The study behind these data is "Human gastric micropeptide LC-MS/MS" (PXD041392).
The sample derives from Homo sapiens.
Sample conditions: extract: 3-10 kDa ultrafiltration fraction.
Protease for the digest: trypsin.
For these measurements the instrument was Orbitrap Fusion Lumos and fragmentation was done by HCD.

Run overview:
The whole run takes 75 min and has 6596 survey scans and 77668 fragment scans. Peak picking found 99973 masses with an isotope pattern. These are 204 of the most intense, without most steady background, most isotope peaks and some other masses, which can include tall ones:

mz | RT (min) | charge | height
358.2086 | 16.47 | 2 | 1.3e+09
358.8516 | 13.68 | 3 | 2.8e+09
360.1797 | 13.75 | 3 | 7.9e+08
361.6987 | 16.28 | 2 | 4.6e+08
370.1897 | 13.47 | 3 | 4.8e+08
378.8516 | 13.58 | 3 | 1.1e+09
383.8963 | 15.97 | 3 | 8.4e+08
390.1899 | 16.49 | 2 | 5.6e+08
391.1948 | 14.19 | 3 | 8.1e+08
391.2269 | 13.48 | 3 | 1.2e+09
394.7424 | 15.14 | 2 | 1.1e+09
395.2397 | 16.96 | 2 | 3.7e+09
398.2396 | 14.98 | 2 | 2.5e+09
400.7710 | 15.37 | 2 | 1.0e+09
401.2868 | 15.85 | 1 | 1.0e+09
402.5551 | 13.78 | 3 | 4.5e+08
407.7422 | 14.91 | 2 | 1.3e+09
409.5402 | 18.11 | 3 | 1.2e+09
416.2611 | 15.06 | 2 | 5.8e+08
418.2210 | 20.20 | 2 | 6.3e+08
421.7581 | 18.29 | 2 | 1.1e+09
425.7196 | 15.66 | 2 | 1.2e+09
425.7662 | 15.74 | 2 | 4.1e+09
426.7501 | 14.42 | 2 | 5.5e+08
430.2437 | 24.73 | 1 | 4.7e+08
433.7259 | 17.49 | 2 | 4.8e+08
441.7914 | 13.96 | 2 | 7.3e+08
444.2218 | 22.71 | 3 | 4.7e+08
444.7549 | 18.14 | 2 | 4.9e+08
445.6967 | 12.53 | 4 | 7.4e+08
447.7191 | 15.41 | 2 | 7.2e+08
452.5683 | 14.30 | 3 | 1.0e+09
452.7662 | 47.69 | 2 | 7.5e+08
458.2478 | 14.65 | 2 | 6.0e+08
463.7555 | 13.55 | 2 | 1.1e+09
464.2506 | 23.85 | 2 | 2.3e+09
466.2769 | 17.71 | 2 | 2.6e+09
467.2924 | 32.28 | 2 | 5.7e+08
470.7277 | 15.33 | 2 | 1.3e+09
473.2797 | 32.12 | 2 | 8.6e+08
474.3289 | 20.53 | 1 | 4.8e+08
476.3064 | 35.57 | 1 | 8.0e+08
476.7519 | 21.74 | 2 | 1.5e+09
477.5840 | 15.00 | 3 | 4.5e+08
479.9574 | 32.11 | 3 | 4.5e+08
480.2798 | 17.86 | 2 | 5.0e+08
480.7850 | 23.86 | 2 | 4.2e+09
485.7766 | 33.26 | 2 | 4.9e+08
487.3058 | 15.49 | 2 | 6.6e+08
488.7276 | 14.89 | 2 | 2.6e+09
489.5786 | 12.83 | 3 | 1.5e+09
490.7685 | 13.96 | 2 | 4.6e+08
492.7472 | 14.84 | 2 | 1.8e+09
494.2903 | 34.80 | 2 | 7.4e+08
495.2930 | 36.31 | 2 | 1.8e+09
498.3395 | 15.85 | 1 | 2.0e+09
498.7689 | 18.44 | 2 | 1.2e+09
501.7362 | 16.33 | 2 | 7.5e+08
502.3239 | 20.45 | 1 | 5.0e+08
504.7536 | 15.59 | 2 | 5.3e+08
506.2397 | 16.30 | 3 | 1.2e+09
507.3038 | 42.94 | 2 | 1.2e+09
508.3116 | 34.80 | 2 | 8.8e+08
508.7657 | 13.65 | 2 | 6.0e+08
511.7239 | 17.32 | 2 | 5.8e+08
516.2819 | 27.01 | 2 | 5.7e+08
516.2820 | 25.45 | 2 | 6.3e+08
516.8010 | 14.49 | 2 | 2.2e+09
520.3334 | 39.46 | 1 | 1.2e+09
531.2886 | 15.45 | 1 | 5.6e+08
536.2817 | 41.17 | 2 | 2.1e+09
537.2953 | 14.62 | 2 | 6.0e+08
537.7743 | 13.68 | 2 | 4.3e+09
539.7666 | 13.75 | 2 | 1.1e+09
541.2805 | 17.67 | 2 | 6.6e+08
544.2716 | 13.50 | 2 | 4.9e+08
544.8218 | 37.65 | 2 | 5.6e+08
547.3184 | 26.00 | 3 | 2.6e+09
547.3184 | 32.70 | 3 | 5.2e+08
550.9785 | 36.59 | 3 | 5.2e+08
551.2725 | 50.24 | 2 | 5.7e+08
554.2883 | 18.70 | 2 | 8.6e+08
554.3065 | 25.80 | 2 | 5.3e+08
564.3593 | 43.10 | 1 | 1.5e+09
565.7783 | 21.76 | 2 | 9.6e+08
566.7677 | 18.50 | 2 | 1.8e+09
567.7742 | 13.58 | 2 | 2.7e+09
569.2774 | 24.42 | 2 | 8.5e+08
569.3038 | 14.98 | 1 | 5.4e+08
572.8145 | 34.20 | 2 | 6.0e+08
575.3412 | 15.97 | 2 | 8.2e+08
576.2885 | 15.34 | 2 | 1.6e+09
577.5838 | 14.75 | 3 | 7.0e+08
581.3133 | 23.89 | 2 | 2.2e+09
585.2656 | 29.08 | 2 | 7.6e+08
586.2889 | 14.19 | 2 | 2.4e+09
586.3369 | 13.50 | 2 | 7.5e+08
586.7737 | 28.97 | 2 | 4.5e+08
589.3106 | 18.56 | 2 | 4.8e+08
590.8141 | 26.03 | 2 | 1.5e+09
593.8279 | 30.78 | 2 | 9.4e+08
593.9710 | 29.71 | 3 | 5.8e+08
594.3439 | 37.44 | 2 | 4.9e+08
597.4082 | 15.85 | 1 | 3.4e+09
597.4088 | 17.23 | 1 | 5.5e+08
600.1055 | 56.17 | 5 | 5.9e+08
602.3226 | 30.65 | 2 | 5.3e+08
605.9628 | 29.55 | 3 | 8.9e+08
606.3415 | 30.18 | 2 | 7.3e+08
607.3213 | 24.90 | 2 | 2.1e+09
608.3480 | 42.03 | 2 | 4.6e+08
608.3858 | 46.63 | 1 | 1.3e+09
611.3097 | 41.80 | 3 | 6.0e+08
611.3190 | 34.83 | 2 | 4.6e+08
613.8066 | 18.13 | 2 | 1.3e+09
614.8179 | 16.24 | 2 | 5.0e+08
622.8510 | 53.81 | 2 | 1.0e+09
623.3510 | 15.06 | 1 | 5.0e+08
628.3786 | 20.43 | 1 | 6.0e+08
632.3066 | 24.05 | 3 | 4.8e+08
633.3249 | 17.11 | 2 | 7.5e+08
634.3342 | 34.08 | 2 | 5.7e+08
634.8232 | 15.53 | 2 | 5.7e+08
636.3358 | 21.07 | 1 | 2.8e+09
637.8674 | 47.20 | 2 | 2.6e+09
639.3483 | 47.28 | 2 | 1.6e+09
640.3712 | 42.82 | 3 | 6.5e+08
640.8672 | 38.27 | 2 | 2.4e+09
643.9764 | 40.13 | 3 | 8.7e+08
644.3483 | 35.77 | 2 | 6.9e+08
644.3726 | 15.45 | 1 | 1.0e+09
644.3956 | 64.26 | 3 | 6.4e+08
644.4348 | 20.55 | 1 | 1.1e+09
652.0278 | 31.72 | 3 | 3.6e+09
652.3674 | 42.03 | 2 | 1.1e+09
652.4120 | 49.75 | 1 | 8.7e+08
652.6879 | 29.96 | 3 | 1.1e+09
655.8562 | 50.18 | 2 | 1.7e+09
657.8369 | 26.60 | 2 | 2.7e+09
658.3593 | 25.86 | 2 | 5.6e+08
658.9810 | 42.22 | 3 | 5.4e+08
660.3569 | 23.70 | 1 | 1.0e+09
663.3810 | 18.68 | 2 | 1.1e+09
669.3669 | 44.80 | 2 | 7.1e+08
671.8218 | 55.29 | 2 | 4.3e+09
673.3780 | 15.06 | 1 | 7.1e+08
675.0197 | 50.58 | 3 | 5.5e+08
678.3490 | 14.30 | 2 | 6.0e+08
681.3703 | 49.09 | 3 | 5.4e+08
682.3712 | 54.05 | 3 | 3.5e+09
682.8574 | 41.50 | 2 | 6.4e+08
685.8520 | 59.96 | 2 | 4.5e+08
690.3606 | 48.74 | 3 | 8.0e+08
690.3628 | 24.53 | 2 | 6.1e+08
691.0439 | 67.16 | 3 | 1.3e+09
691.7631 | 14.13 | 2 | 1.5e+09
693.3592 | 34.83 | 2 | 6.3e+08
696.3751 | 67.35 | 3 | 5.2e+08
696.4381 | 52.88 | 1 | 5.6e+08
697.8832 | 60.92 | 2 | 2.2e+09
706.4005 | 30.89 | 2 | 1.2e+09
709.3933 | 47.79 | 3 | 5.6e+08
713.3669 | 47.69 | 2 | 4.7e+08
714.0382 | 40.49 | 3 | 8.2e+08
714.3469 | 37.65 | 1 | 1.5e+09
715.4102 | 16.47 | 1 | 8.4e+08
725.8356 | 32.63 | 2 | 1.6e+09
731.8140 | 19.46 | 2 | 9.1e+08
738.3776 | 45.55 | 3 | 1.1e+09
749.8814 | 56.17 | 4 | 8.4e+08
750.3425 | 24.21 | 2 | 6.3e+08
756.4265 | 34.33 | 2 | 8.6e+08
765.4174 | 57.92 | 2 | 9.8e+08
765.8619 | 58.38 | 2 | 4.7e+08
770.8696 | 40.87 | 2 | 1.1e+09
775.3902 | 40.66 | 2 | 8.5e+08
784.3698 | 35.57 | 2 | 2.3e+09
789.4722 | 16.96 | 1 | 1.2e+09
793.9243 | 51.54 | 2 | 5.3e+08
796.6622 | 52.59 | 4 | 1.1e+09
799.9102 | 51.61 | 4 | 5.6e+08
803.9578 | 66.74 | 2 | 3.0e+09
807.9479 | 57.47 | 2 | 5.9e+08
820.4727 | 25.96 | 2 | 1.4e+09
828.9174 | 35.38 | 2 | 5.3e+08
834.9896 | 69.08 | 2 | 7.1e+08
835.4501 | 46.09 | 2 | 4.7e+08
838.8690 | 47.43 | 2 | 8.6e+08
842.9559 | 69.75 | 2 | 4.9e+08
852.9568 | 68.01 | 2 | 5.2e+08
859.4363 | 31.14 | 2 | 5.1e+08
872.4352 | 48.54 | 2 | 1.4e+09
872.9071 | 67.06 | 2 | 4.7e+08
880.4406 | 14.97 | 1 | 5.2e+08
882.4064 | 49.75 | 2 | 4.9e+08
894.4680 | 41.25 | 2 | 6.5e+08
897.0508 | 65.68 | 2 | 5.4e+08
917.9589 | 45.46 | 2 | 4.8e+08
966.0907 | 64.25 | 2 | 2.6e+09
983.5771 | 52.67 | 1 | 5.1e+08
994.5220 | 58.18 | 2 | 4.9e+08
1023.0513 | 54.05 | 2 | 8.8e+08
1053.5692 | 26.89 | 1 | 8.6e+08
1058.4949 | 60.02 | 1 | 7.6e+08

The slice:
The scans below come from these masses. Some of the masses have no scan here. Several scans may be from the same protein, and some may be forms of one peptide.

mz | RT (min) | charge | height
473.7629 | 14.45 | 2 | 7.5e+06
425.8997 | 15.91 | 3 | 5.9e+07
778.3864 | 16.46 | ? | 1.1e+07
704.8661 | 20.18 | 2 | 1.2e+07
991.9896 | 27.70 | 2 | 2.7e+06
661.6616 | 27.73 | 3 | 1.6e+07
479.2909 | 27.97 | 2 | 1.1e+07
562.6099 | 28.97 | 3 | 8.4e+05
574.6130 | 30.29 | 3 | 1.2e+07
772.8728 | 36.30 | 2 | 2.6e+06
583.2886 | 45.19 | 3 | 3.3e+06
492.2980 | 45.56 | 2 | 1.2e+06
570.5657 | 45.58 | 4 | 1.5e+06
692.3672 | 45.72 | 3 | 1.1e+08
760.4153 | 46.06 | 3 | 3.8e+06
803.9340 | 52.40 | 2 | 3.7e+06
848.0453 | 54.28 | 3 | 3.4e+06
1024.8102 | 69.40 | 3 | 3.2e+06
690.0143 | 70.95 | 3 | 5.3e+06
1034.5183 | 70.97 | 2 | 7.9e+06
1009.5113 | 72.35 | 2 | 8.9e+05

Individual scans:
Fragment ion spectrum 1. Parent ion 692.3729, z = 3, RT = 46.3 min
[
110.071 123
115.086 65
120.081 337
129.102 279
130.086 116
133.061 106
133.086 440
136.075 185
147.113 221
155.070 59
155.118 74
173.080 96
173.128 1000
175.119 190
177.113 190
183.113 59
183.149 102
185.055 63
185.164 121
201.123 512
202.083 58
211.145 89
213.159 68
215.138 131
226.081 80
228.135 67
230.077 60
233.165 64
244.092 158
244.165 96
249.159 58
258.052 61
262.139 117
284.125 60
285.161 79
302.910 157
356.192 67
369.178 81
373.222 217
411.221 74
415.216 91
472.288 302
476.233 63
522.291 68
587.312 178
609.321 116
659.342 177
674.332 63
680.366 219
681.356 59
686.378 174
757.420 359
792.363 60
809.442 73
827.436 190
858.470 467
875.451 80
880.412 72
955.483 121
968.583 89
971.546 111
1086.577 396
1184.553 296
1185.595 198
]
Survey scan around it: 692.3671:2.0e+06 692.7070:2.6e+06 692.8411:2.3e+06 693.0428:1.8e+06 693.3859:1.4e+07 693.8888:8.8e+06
Matched peaks: y1 = 175.12, y3 = 373.22, y4 = 472.29, y5 = 587.31, y6 = 686.38, y7 = 757.42, y8 = 858.47, y9 = 971.55, y10 = 1086.58, b11(2+) = 609.32, y3-NH3 = 356.19, y4-NH3(2+) = 228.14, y5-H2O(2+) = 285.16, internal VDVP = 411.22, internal SLVD = 415.22, Imm-F = 120.08
Best candidate: TNAQFKSLVDLTAVDVPTR
Conf.: confident
Protein: NADH dehydrogenase [ubiquinone] iron-sulfur protein 3, mitochondrial (NDUFS3, O75489)

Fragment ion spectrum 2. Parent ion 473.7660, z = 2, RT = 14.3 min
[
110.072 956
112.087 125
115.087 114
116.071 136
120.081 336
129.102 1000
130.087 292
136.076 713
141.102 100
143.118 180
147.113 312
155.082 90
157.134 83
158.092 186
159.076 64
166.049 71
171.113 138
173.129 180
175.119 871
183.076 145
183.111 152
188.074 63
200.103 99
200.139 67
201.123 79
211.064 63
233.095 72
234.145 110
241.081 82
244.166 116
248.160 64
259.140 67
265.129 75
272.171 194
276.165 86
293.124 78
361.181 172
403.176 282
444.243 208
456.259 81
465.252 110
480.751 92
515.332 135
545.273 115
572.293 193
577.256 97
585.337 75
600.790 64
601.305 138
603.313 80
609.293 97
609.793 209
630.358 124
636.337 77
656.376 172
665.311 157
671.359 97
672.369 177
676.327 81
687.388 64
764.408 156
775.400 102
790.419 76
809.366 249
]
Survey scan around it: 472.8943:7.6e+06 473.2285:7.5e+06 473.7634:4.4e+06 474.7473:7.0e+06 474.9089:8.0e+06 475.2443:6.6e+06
Matched peaks: y1 = 175.12, y2 = 276.17, y5 = 636.34, y7 = 764.41, b5 = 572.29, b6 = 671.36, y1-NH3 = 158.09, y2-NH3 = 259.14, precursor-NH3(2+) = 465.25, Imm-R-NH3 = 112.09, Imm-F = 120.08
Best candidate: [Delta:H(2)C(2)]-RGANFVTR
Conf.: leaning
Protein: GDP-mannose 4,6 dehydratase (GMDS, O60547), if the peptide is right

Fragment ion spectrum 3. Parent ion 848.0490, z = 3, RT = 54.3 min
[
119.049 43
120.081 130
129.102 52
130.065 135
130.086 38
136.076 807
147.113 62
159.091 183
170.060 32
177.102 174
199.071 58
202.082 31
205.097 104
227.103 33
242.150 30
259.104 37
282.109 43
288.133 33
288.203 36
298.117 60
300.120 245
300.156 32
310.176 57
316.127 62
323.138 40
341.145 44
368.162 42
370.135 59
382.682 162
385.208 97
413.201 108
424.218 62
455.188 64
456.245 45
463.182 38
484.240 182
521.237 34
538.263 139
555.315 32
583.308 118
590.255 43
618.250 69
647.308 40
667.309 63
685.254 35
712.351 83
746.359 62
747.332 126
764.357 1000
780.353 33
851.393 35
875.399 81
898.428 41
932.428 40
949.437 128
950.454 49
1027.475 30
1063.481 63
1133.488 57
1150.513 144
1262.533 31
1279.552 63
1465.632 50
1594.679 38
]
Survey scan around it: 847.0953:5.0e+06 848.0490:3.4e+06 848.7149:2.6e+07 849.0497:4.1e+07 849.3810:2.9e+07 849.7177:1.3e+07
Matched peaks: -
Best candidate: no confident match

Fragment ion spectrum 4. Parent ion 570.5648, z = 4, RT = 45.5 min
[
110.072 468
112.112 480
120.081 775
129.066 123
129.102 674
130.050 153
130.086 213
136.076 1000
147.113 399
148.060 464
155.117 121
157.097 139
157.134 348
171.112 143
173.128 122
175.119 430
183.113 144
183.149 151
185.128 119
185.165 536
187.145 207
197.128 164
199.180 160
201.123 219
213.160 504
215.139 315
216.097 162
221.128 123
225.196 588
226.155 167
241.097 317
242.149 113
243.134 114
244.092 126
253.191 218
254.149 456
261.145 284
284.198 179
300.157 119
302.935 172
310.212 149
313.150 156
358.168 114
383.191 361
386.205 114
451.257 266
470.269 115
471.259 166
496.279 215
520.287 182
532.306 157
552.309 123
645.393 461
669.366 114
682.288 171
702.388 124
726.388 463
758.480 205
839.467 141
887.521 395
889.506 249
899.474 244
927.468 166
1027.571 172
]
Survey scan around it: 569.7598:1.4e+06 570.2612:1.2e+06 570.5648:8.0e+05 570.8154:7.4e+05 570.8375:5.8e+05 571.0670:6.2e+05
Matched peaks: y1 = 147.11, y4 = 470.27, y6 = 669.37, y7 = 726.39, y8 = 839.47, b2 = 253.19, b4 = 496.28, y1-H2O = 129.10, y1-NH3 = 130.09, a1 = 112.11, a2 = 225.20, internal LGA = 242.15, internal NEVK = 471.26, Imm-H = 110.07, Imm-Y = 136.08
Best candidate: [Delta:H(2)C(2)]-IINEVKPTEIYNLGAQSHVK
Conf.: tentative
Protein: GDP-mannose 4,6 dehydratase (GMDS, O60547), if the peptide is right

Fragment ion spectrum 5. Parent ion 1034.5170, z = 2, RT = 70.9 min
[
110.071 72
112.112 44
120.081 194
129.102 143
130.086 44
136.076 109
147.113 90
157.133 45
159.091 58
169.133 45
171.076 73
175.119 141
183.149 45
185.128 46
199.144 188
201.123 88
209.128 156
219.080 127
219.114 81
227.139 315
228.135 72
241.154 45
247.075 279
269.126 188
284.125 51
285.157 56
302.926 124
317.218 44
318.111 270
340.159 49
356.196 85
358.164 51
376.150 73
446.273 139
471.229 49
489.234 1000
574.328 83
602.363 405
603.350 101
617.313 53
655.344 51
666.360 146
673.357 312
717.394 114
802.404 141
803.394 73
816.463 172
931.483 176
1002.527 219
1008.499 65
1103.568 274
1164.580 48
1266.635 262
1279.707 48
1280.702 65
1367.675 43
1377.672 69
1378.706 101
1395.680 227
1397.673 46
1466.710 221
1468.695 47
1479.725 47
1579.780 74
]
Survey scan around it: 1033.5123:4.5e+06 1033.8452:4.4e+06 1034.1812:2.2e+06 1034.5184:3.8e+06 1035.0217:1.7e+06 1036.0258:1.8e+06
Matched peaks: y1 = 175.12, y4 = 446.27, y6 = 602.36, y7 = 717.39, y8 = 816.46, y9 = 931.48, y10 = 1002.53, y11 = 1103.57, y12 = 1266.64, y13 = 1395.68, y14 = 1466.71, y15 = 1579.78, b2 = 227.14, b4 = 489.23, b6 = 673.36, b7 = 802.40, y13-H2O = 1377.67, b2-H2O = 209.13, b3-H2O = 356.20, b4-H2O = 471.23, b6-H2O = 655.34, a1 = 112.11, a2 = 199.14, internal LA-CO = 157.13, internal LA = 185.13, Imm-F = 120.08, Imm-Y = 136.08
Best candidate: [Delta:H(2)C(2)]-ISFDLAEYTADVDGVGTLR
Conf.: fairly confident
Protein: GDP-mannose 4,6 dehydratase (GMDS, O60547)

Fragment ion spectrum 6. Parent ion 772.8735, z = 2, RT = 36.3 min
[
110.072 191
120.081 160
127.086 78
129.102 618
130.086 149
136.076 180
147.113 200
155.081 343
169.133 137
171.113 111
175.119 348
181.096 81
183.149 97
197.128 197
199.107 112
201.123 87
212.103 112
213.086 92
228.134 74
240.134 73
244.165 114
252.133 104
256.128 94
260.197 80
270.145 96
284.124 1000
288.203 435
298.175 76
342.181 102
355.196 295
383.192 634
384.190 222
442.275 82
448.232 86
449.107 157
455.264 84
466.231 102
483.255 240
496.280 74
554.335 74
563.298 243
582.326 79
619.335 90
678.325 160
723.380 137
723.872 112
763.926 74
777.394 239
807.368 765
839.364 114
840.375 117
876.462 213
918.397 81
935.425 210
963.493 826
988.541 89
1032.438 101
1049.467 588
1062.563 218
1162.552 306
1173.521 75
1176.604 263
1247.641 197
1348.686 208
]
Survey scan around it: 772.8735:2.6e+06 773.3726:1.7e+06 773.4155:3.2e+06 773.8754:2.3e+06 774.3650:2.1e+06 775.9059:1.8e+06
Matched peaks: y1 = 175.12, y4 = 448.23, y7 = 807.37, y8 = 935.43, y9 = 1049.47, y10 = 1162.55, b2 = 155.08, b3 = 284.12, b4 = 383.19, b5 = 496.28, y8-NH3 = 918.40, y9-NH3 = 1032.44, a2 = 127.09, a3 = 256.13, a4 = 355.20, internal VINQ = 455.26
Best candidate: [Delta:H(2)C(2)]-AGEVINQPMMMAAR
Conf.: fairly confident
Protein: Vinculin (VCL, P18206)

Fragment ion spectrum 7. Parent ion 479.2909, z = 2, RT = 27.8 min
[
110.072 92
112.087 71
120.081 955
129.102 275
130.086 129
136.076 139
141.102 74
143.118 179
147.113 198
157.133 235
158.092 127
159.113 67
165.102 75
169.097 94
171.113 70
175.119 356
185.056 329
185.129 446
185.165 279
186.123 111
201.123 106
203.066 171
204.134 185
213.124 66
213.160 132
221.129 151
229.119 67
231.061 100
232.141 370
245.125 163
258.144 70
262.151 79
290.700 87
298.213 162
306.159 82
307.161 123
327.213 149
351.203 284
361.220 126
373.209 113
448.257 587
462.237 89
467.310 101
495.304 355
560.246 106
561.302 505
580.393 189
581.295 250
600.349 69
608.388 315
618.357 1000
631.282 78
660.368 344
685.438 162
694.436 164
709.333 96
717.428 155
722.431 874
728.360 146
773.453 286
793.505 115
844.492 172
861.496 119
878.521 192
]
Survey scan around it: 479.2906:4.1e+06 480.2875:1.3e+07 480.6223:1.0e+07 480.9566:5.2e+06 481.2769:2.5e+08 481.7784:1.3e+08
Matched peaks: y1 = 175.12, y2 = 232.14, y5 = 561.30, y6 = 660.37, y7 = 773.45, y8 = 844.49, b2 = 185.13, b3 = 298.21, y1-NH3 = 158.09, a2 = 157.13, Imm-R-NH3 = 112.09
Best candidate: IALVITDGR
Conf.: confident
Protein: Collagen alpha-1(VI) chain (COL6A1, P12109)

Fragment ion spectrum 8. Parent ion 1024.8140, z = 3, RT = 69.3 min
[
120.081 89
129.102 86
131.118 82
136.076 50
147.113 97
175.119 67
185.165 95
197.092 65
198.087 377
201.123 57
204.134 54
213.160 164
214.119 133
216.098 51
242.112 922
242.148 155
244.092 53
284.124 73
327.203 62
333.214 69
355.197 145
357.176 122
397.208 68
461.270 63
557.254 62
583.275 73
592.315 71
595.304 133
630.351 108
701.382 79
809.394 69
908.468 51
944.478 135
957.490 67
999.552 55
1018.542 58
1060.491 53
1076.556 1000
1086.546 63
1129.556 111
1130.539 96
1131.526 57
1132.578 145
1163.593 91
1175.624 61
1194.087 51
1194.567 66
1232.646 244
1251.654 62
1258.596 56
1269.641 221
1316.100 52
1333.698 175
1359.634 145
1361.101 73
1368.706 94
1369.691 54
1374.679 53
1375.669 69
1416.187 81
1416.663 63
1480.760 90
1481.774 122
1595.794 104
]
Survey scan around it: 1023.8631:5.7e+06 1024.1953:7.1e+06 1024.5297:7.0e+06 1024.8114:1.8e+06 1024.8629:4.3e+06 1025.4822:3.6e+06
Matched peaks: y1 = 147.11, y3 = 333.21, y4 = 461.27, y5 = 592.32, y9 = 1018.54, y10 = 1132.58, y11 = 1269.64, y12 = 1368.71, y13 = 1481.77, y17(2+) = 957.49, y20(2+) = 1129.56, y21(2+) = 1194.09, y22(2+) = 1258.60, y23(2+) = 1316.10, y24(2+) = 1359.63, y25(2+) = 1416.19, b2 = 242.11, b3 = 355.20, b5 = 557.25, y1-H2O = 129.10, y14-NH3 = 1595.79, a2 = 214.12, a3 = 327.20
Best candidate: [Delta:H(2)C(2)]-TNISDEESEQATEMLVHNAQNLMQSVK
Conf.: leaning
Protein: Vinculin (VCL, P18206), if the peptide is right

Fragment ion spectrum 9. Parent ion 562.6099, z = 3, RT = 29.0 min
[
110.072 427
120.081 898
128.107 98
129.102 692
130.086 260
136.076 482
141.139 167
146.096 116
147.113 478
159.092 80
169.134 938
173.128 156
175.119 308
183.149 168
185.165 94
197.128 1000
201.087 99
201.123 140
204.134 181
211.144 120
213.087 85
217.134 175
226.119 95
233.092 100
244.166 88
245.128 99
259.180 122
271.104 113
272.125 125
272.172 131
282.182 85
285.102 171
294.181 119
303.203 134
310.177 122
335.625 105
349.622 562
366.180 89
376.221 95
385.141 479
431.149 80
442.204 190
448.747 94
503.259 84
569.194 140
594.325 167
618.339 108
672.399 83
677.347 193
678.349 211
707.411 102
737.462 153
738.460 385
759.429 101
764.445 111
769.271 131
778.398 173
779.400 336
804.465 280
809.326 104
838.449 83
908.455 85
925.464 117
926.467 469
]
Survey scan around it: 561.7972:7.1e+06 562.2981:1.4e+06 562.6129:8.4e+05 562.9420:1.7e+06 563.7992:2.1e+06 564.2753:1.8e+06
Matched peaks: y1 = 147.11, y2 = 204.13, y5 = 594.33, y6 = 707.41, y7 = 804.47, y1-H2O = 129.10, y1-NH3 = 130.09, Imm-F = 120.08, Imm-Y = 136.08
Best candidate: [Acetyl]-M[Oxidation]NYIASSGPLFKDGK
Conf.: fairly confident
Protein: Anoctamin-3 (ANO3, Q9BYT9)

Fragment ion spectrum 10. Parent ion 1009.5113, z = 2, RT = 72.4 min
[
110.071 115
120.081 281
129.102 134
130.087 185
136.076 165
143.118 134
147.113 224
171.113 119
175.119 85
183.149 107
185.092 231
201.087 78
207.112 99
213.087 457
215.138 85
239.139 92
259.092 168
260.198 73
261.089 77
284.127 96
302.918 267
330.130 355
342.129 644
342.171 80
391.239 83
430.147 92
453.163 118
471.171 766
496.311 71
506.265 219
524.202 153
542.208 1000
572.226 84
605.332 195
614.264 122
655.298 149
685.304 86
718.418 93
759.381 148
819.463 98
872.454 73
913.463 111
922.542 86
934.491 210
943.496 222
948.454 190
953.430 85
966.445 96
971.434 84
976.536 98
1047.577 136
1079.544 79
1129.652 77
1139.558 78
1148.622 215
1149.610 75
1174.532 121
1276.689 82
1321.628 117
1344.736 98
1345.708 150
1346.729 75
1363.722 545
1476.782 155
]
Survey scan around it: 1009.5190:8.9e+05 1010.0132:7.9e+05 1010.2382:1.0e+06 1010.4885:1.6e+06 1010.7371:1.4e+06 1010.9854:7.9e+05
Matched peaks: y1 = 147.11, y2 = 260.20, y3 = 391.24, y4 = 506.27, y5 = 605.33, y6 = 718.42, y7 = 819.46, y8 = 934.49, y9 = 1047.58, y10 = 1148.62, y11 = 1276.69, y12 = 1363.72, y13 = 1476.78, b2 = 213.09, b3 = 342.13, b4 = 471.17, b5 = 542.21, b6 = 655.30, b9 = 971.43, y1-H2O = 129.10, y1-NH3 = 130.09, y12-H2O = 1345.71, b4-H2O = 453.16, b5-H2O = 524.20, b9-H2O = 953.43, a2 = 185.09, internal AE = 201.09, internal TI = 215.14, internal EE = 259.09, internal AEE = 330.13
Best candidate: [Delta:H(2)C(2)]-DAEEAISQTIDTIVDMIK
Conf.: fairly confident
Protein: Collagen alpha-1(VI) chain (COL6A1, P12109)

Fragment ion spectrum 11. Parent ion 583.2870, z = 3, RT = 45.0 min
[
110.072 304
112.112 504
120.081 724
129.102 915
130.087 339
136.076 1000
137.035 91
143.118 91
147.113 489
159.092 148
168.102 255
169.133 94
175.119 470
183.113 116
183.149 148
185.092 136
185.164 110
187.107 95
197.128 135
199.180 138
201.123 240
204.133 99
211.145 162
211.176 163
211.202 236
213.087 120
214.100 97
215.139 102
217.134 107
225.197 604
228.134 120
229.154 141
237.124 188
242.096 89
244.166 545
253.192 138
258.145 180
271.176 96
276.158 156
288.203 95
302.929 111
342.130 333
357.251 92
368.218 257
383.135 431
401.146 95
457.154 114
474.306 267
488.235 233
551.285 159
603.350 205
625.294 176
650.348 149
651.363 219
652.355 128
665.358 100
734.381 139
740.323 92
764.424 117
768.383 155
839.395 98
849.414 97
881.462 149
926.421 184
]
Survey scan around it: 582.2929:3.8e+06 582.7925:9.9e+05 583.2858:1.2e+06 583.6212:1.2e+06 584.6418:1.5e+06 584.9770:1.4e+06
Matched peaks: y1 = 147.11, y2 = 276.16, y4 = 488.24, y5 = 625.29, y6 = 740.32, y7 = 839.40, y8 = 926.42, b2 = 253.19, b3 = 368.22, y1-H2O = 129.10, y1-NH3 = 130.09, y2-H2O = 258.15, a1 = 112.11, a2 = 225.20, internal DPE = 342.13, internal DPED = 457.15, Imm-H = 110.07
Best candidate: [Delta:H(2)C(2)]-LLDPEDISVDHPDEK
Conf.: fairly confident
Protein: Spectrin beta chain, non-erythrocytic 1 (SPTBN1, Q01082)

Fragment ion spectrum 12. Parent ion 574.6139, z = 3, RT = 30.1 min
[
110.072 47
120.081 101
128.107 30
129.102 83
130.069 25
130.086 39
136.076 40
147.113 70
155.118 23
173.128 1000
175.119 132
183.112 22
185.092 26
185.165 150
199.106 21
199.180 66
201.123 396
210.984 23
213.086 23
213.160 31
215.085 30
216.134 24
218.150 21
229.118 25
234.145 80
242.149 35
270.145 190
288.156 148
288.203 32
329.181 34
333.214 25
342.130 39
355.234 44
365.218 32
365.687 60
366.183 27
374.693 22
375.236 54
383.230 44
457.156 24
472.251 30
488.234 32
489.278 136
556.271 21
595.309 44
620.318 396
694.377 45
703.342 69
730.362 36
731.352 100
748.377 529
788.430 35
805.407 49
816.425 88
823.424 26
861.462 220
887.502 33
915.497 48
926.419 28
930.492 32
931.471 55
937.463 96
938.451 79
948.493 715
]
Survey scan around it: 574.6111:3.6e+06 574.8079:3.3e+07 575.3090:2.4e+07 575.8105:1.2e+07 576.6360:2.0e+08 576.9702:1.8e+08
Relative to scan 11, this peptide measures about 26.02 Da lighter. The peaks in common include that scan's y1, y4 and y8.
Matched peaks: y1 = 147.11, y4 = 488.23, y8 = 926.42, y1-H2O = 129.10, y1-NH3 = 130.09, y2-NH3(2+) = 130.07, a2 = 199.18, Imm-H = 110.07
Best candidate: LLDPEDISVDHPDEK
Conf.: tentative
Protein: Spectrin beta chain, non-erythrocytic 1 (SPTBN1, Q01082), if the peptide is right

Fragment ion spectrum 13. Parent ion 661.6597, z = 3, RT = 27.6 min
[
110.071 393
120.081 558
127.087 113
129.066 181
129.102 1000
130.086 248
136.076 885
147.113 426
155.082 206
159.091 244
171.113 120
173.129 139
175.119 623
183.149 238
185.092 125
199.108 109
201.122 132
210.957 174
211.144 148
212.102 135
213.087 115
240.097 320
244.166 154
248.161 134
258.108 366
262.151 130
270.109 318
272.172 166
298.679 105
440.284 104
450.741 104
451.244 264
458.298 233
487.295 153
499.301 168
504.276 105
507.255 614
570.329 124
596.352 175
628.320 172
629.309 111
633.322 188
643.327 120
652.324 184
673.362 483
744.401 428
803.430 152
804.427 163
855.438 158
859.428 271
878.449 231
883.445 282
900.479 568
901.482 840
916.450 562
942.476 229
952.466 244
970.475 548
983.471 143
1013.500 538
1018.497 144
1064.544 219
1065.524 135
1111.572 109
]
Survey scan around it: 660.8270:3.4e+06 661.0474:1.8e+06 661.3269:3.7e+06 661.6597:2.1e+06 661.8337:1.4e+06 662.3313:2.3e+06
Matched peaks: y1 = 175.12, y4 = 487.30, y6 = 673.36, y7 = 744.40, y8 = 859.43, y9 = 916.45, y10 = 1013.50, y10(2+) = 507.26, b5 = 628.32, b8 = 883.45, b9 = 970.48, b9-H2O = 952.47, a9 = 942.48, internal AGE-H2O = 240.10, internal AGE = 258.11, internal PGD = 270.11, Imm-W = 159.09
Best candidate: GWLRDPSASPGDAGEQAIR
Conf.: confident
Protein: Vinculin (VCL, P18206)

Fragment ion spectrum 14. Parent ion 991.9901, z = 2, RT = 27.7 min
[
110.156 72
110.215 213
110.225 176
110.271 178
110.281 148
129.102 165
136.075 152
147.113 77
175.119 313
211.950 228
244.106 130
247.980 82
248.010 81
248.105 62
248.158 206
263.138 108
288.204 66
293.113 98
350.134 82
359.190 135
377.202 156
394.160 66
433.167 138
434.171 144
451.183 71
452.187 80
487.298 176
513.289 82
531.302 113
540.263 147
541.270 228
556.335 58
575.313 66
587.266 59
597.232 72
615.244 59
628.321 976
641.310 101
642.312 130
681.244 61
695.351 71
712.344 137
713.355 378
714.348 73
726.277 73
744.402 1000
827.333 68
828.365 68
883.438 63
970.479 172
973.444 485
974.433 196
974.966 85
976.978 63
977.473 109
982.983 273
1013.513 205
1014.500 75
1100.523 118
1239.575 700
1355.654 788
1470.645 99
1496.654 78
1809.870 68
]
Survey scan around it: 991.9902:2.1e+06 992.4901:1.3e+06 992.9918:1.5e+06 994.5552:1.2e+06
The same neutral mass as scan 13, in a different charge state and at about the same time. Recurring here: scan 13's b5, b8, b9, y1, y4, y7 and y10.
Matched peaks: y1 = 175.12, y2 = 288.20, y4 = 487.30, y7 = 744.40, y10 = 1013.51, y11 = 1100.52, y14 = 1355.65, b2 = 244.11, b4 = 513.29, b5 = 628.32, b8 = 883.44, b9 = 970.48, b12 = 1239.58, b15 = 1496.65, precursor-H2O(2+) = 982.98
Best candidate: GWLRDPSASPGDAGEQAIR
Conf.: confident
Protein: Vinculin (VCL, P18206)

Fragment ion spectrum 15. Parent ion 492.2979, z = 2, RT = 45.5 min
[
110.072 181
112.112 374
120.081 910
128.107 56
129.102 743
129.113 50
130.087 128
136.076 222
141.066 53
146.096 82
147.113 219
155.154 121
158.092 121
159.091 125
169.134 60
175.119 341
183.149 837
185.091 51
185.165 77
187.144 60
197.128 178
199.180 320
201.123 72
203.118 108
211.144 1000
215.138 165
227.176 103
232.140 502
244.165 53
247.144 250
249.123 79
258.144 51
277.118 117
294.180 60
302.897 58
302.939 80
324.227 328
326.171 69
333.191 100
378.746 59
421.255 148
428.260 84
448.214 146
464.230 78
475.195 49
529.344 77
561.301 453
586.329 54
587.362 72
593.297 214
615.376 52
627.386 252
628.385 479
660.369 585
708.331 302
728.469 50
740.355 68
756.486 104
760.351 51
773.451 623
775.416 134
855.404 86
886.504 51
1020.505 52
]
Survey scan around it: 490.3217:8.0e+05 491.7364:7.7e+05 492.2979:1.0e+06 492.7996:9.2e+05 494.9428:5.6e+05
Against scan 7, the neutral mass is about 26.01 Da heavier. Shared peaks include scan 7's y1, y2, y5, y6 and y7. Moved by the same mass: that scan's b2 to 211.14, b3 to 324.23.
Matched peaks: y1 = 175.12, y2 = 232.14, y4 = 448.21, y5 = 561.30, y6 = 660.37, y7 = 773.45, b2 = 211.14, b3 = 324.23, y1-NH3 = 158.09, a1 = 112.11, a2 = 183.15, internal IT-CO = 187.14, internal IT-H2O = 197.13, internal IT = 215.14, Imm-R = 129.11
Best candidate: [Delta:H(2)C(2)]-IALVITDGR
Conf.: fairly confident
Protein: Collagen alpha-1(VI) chain (COL6A1, P12109)

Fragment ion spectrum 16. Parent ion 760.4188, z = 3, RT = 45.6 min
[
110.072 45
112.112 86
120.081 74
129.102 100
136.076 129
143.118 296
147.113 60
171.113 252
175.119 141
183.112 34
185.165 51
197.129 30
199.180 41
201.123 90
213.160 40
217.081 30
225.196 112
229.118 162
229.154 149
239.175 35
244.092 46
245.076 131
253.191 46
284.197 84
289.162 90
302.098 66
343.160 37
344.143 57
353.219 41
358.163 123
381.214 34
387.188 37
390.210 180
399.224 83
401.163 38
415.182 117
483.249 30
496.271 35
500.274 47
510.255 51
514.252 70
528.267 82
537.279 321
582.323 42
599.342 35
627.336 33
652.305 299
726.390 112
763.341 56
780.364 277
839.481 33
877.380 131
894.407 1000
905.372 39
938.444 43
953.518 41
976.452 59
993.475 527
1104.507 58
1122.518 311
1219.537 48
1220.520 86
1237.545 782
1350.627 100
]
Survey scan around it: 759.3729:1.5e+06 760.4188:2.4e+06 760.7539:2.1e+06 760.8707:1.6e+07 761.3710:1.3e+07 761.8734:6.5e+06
Matched peaks: y1 = 147.11, y7 = 726.39, y8 = 839.48, y9 = 953.52, b2 = 253.19, y1-H2O = 129.10, y2-NH3 = 229.15, b6-H2O(2+) = 353.22, a1 = 112.11, a2 = 225.20, Imm-H = 110.07, Imm-Y = 136.08
Best candidate: [Delta:H(2)C(2)]-IINEVKPTEIYNLGAQSHVK
Conf.: doubtful
Protein: GDP-mannose 4,6 dehydratase (GMDS, O60547), if the peptide is right

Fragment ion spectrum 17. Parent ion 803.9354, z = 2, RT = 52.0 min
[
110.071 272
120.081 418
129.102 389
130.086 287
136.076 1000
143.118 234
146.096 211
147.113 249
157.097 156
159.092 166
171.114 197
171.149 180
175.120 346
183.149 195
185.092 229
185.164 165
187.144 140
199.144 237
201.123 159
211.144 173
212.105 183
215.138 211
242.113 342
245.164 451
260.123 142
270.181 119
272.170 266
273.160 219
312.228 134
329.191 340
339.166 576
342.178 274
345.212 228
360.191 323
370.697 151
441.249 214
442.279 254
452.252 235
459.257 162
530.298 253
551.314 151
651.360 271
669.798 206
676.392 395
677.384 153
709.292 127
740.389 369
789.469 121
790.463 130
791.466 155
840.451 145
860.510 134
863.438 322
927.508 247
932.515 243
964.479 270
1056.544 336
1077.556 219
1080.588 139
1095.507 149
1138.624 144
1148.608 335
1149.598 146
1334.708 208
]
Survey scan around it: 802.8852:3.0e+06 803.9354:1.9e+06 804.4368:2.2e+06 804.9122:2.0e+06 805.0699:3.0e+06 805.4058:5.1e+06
Matched peaks: y1 = 175.12, y2 = 272.17, y5 = 651.36, y7 = 863.44, y8 = 964.48, y9 = 1077.56, y10 = 1148.61, y12 = 1334.71, b2 = 273.16, b3 = 360.19, b4 = 459.26, b5 = 530.30, b3-H2O = 342.18, b4-H2O = 441.25, a2 = 245.16, Imm-H = 110.07, Imm-F = 120.08
Best candidate: [Delta:H(2)C(2)]-VFSVAITPDHLEPR
Conf.: fairly confident
Protein: Collagen alpha-1(VI) chain (COL6A1, P12109)

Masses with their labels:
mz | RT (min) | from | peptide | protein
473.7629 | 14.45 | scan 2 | [Delta:H(2)C(2)]-RGANFVTR (uncertain) | GMDS, if the peptide is right
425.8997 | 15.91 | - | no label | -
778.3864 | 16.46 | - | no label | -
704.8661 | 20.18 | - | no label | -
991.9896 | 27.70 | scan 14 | GWLRDPSASPGDAGEQAIR | VCL
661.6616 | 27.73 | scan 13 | GWLRDPSASPGDAGEQAIR | VCL
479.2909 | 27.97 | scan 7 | IALVITDGR | COL6A1
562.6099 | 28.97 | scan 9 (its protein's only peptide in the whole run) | [Acetyl]-M[Oxidation]NYIASSGPLFKDGK | ANO3 (rests on one peptide)
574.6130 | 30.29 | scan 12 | LLDPEDISVDHPDEK (uncertain) | SPTBN1, if the peptide is right
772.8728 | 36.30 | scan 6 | [Delta:H(2)C(2)]-AGEVINQPMMMAAR | VCL
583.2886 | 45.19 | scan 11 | [Delta:H(2)C(2)]-LLDPEDISVDHPDEK | SPTBN1
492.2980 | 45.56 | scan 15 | [Delta:H(2)C(2)]-IALVITDGR | COL6A1
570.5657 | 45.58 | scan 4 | [Delta:H(2)C(2)]-IINEVKPTEIYNLGAQSHVK (only a guess) | GMDS, if the peptide is right
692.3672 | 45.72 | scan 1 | TNAQFKSLVDLTAVDVPTR | NDUFS3
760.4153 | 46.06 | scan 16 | [Delta:H(2)C(2)]-IINEVKPTEIYNLGAQSHVK (only a guess) | GMDS, if the peptide is right
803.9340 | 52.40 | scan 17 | [Delta:H(2)C(2)]-VFSVAITPDHLEPR | COL6A1
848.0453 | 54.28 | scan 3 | no label | -
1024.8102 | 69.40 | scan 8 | [Delta:H(2)C(2)]-TNISDEESEQATEMLVHNAQNLMQSVK (uncertain) | VCL, if the peptide is right
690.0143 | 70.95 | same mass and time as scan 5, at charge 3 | [Delta:H(2)C(2)]-ISFDLAEYTADVDGVGTLR | GMDS
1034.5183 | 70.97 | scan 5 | [Delta:H(2)C(2)]-ISFDLAEYTADVDGVGTLR | GMDS
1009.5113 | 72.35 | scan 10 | [Delta:H(2)C(2)]-DAEEAISQTIDTIVDMIK | COL6A1

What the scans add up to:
- Scans 6, 13 and 14: 2 peptides of Vinculin (VCL, P18206). These scans cover residues 282-300 and 890-903 of its 1134 residues. Scan 8 may belong here too.
- Scans 7, 10, 15 and 17: 3 peptides of Collagen alpha-1(VI) chain (COL6A1, P12109). These scans cover residues 186-199, 223-240 and 723-731 of its 1028 residues.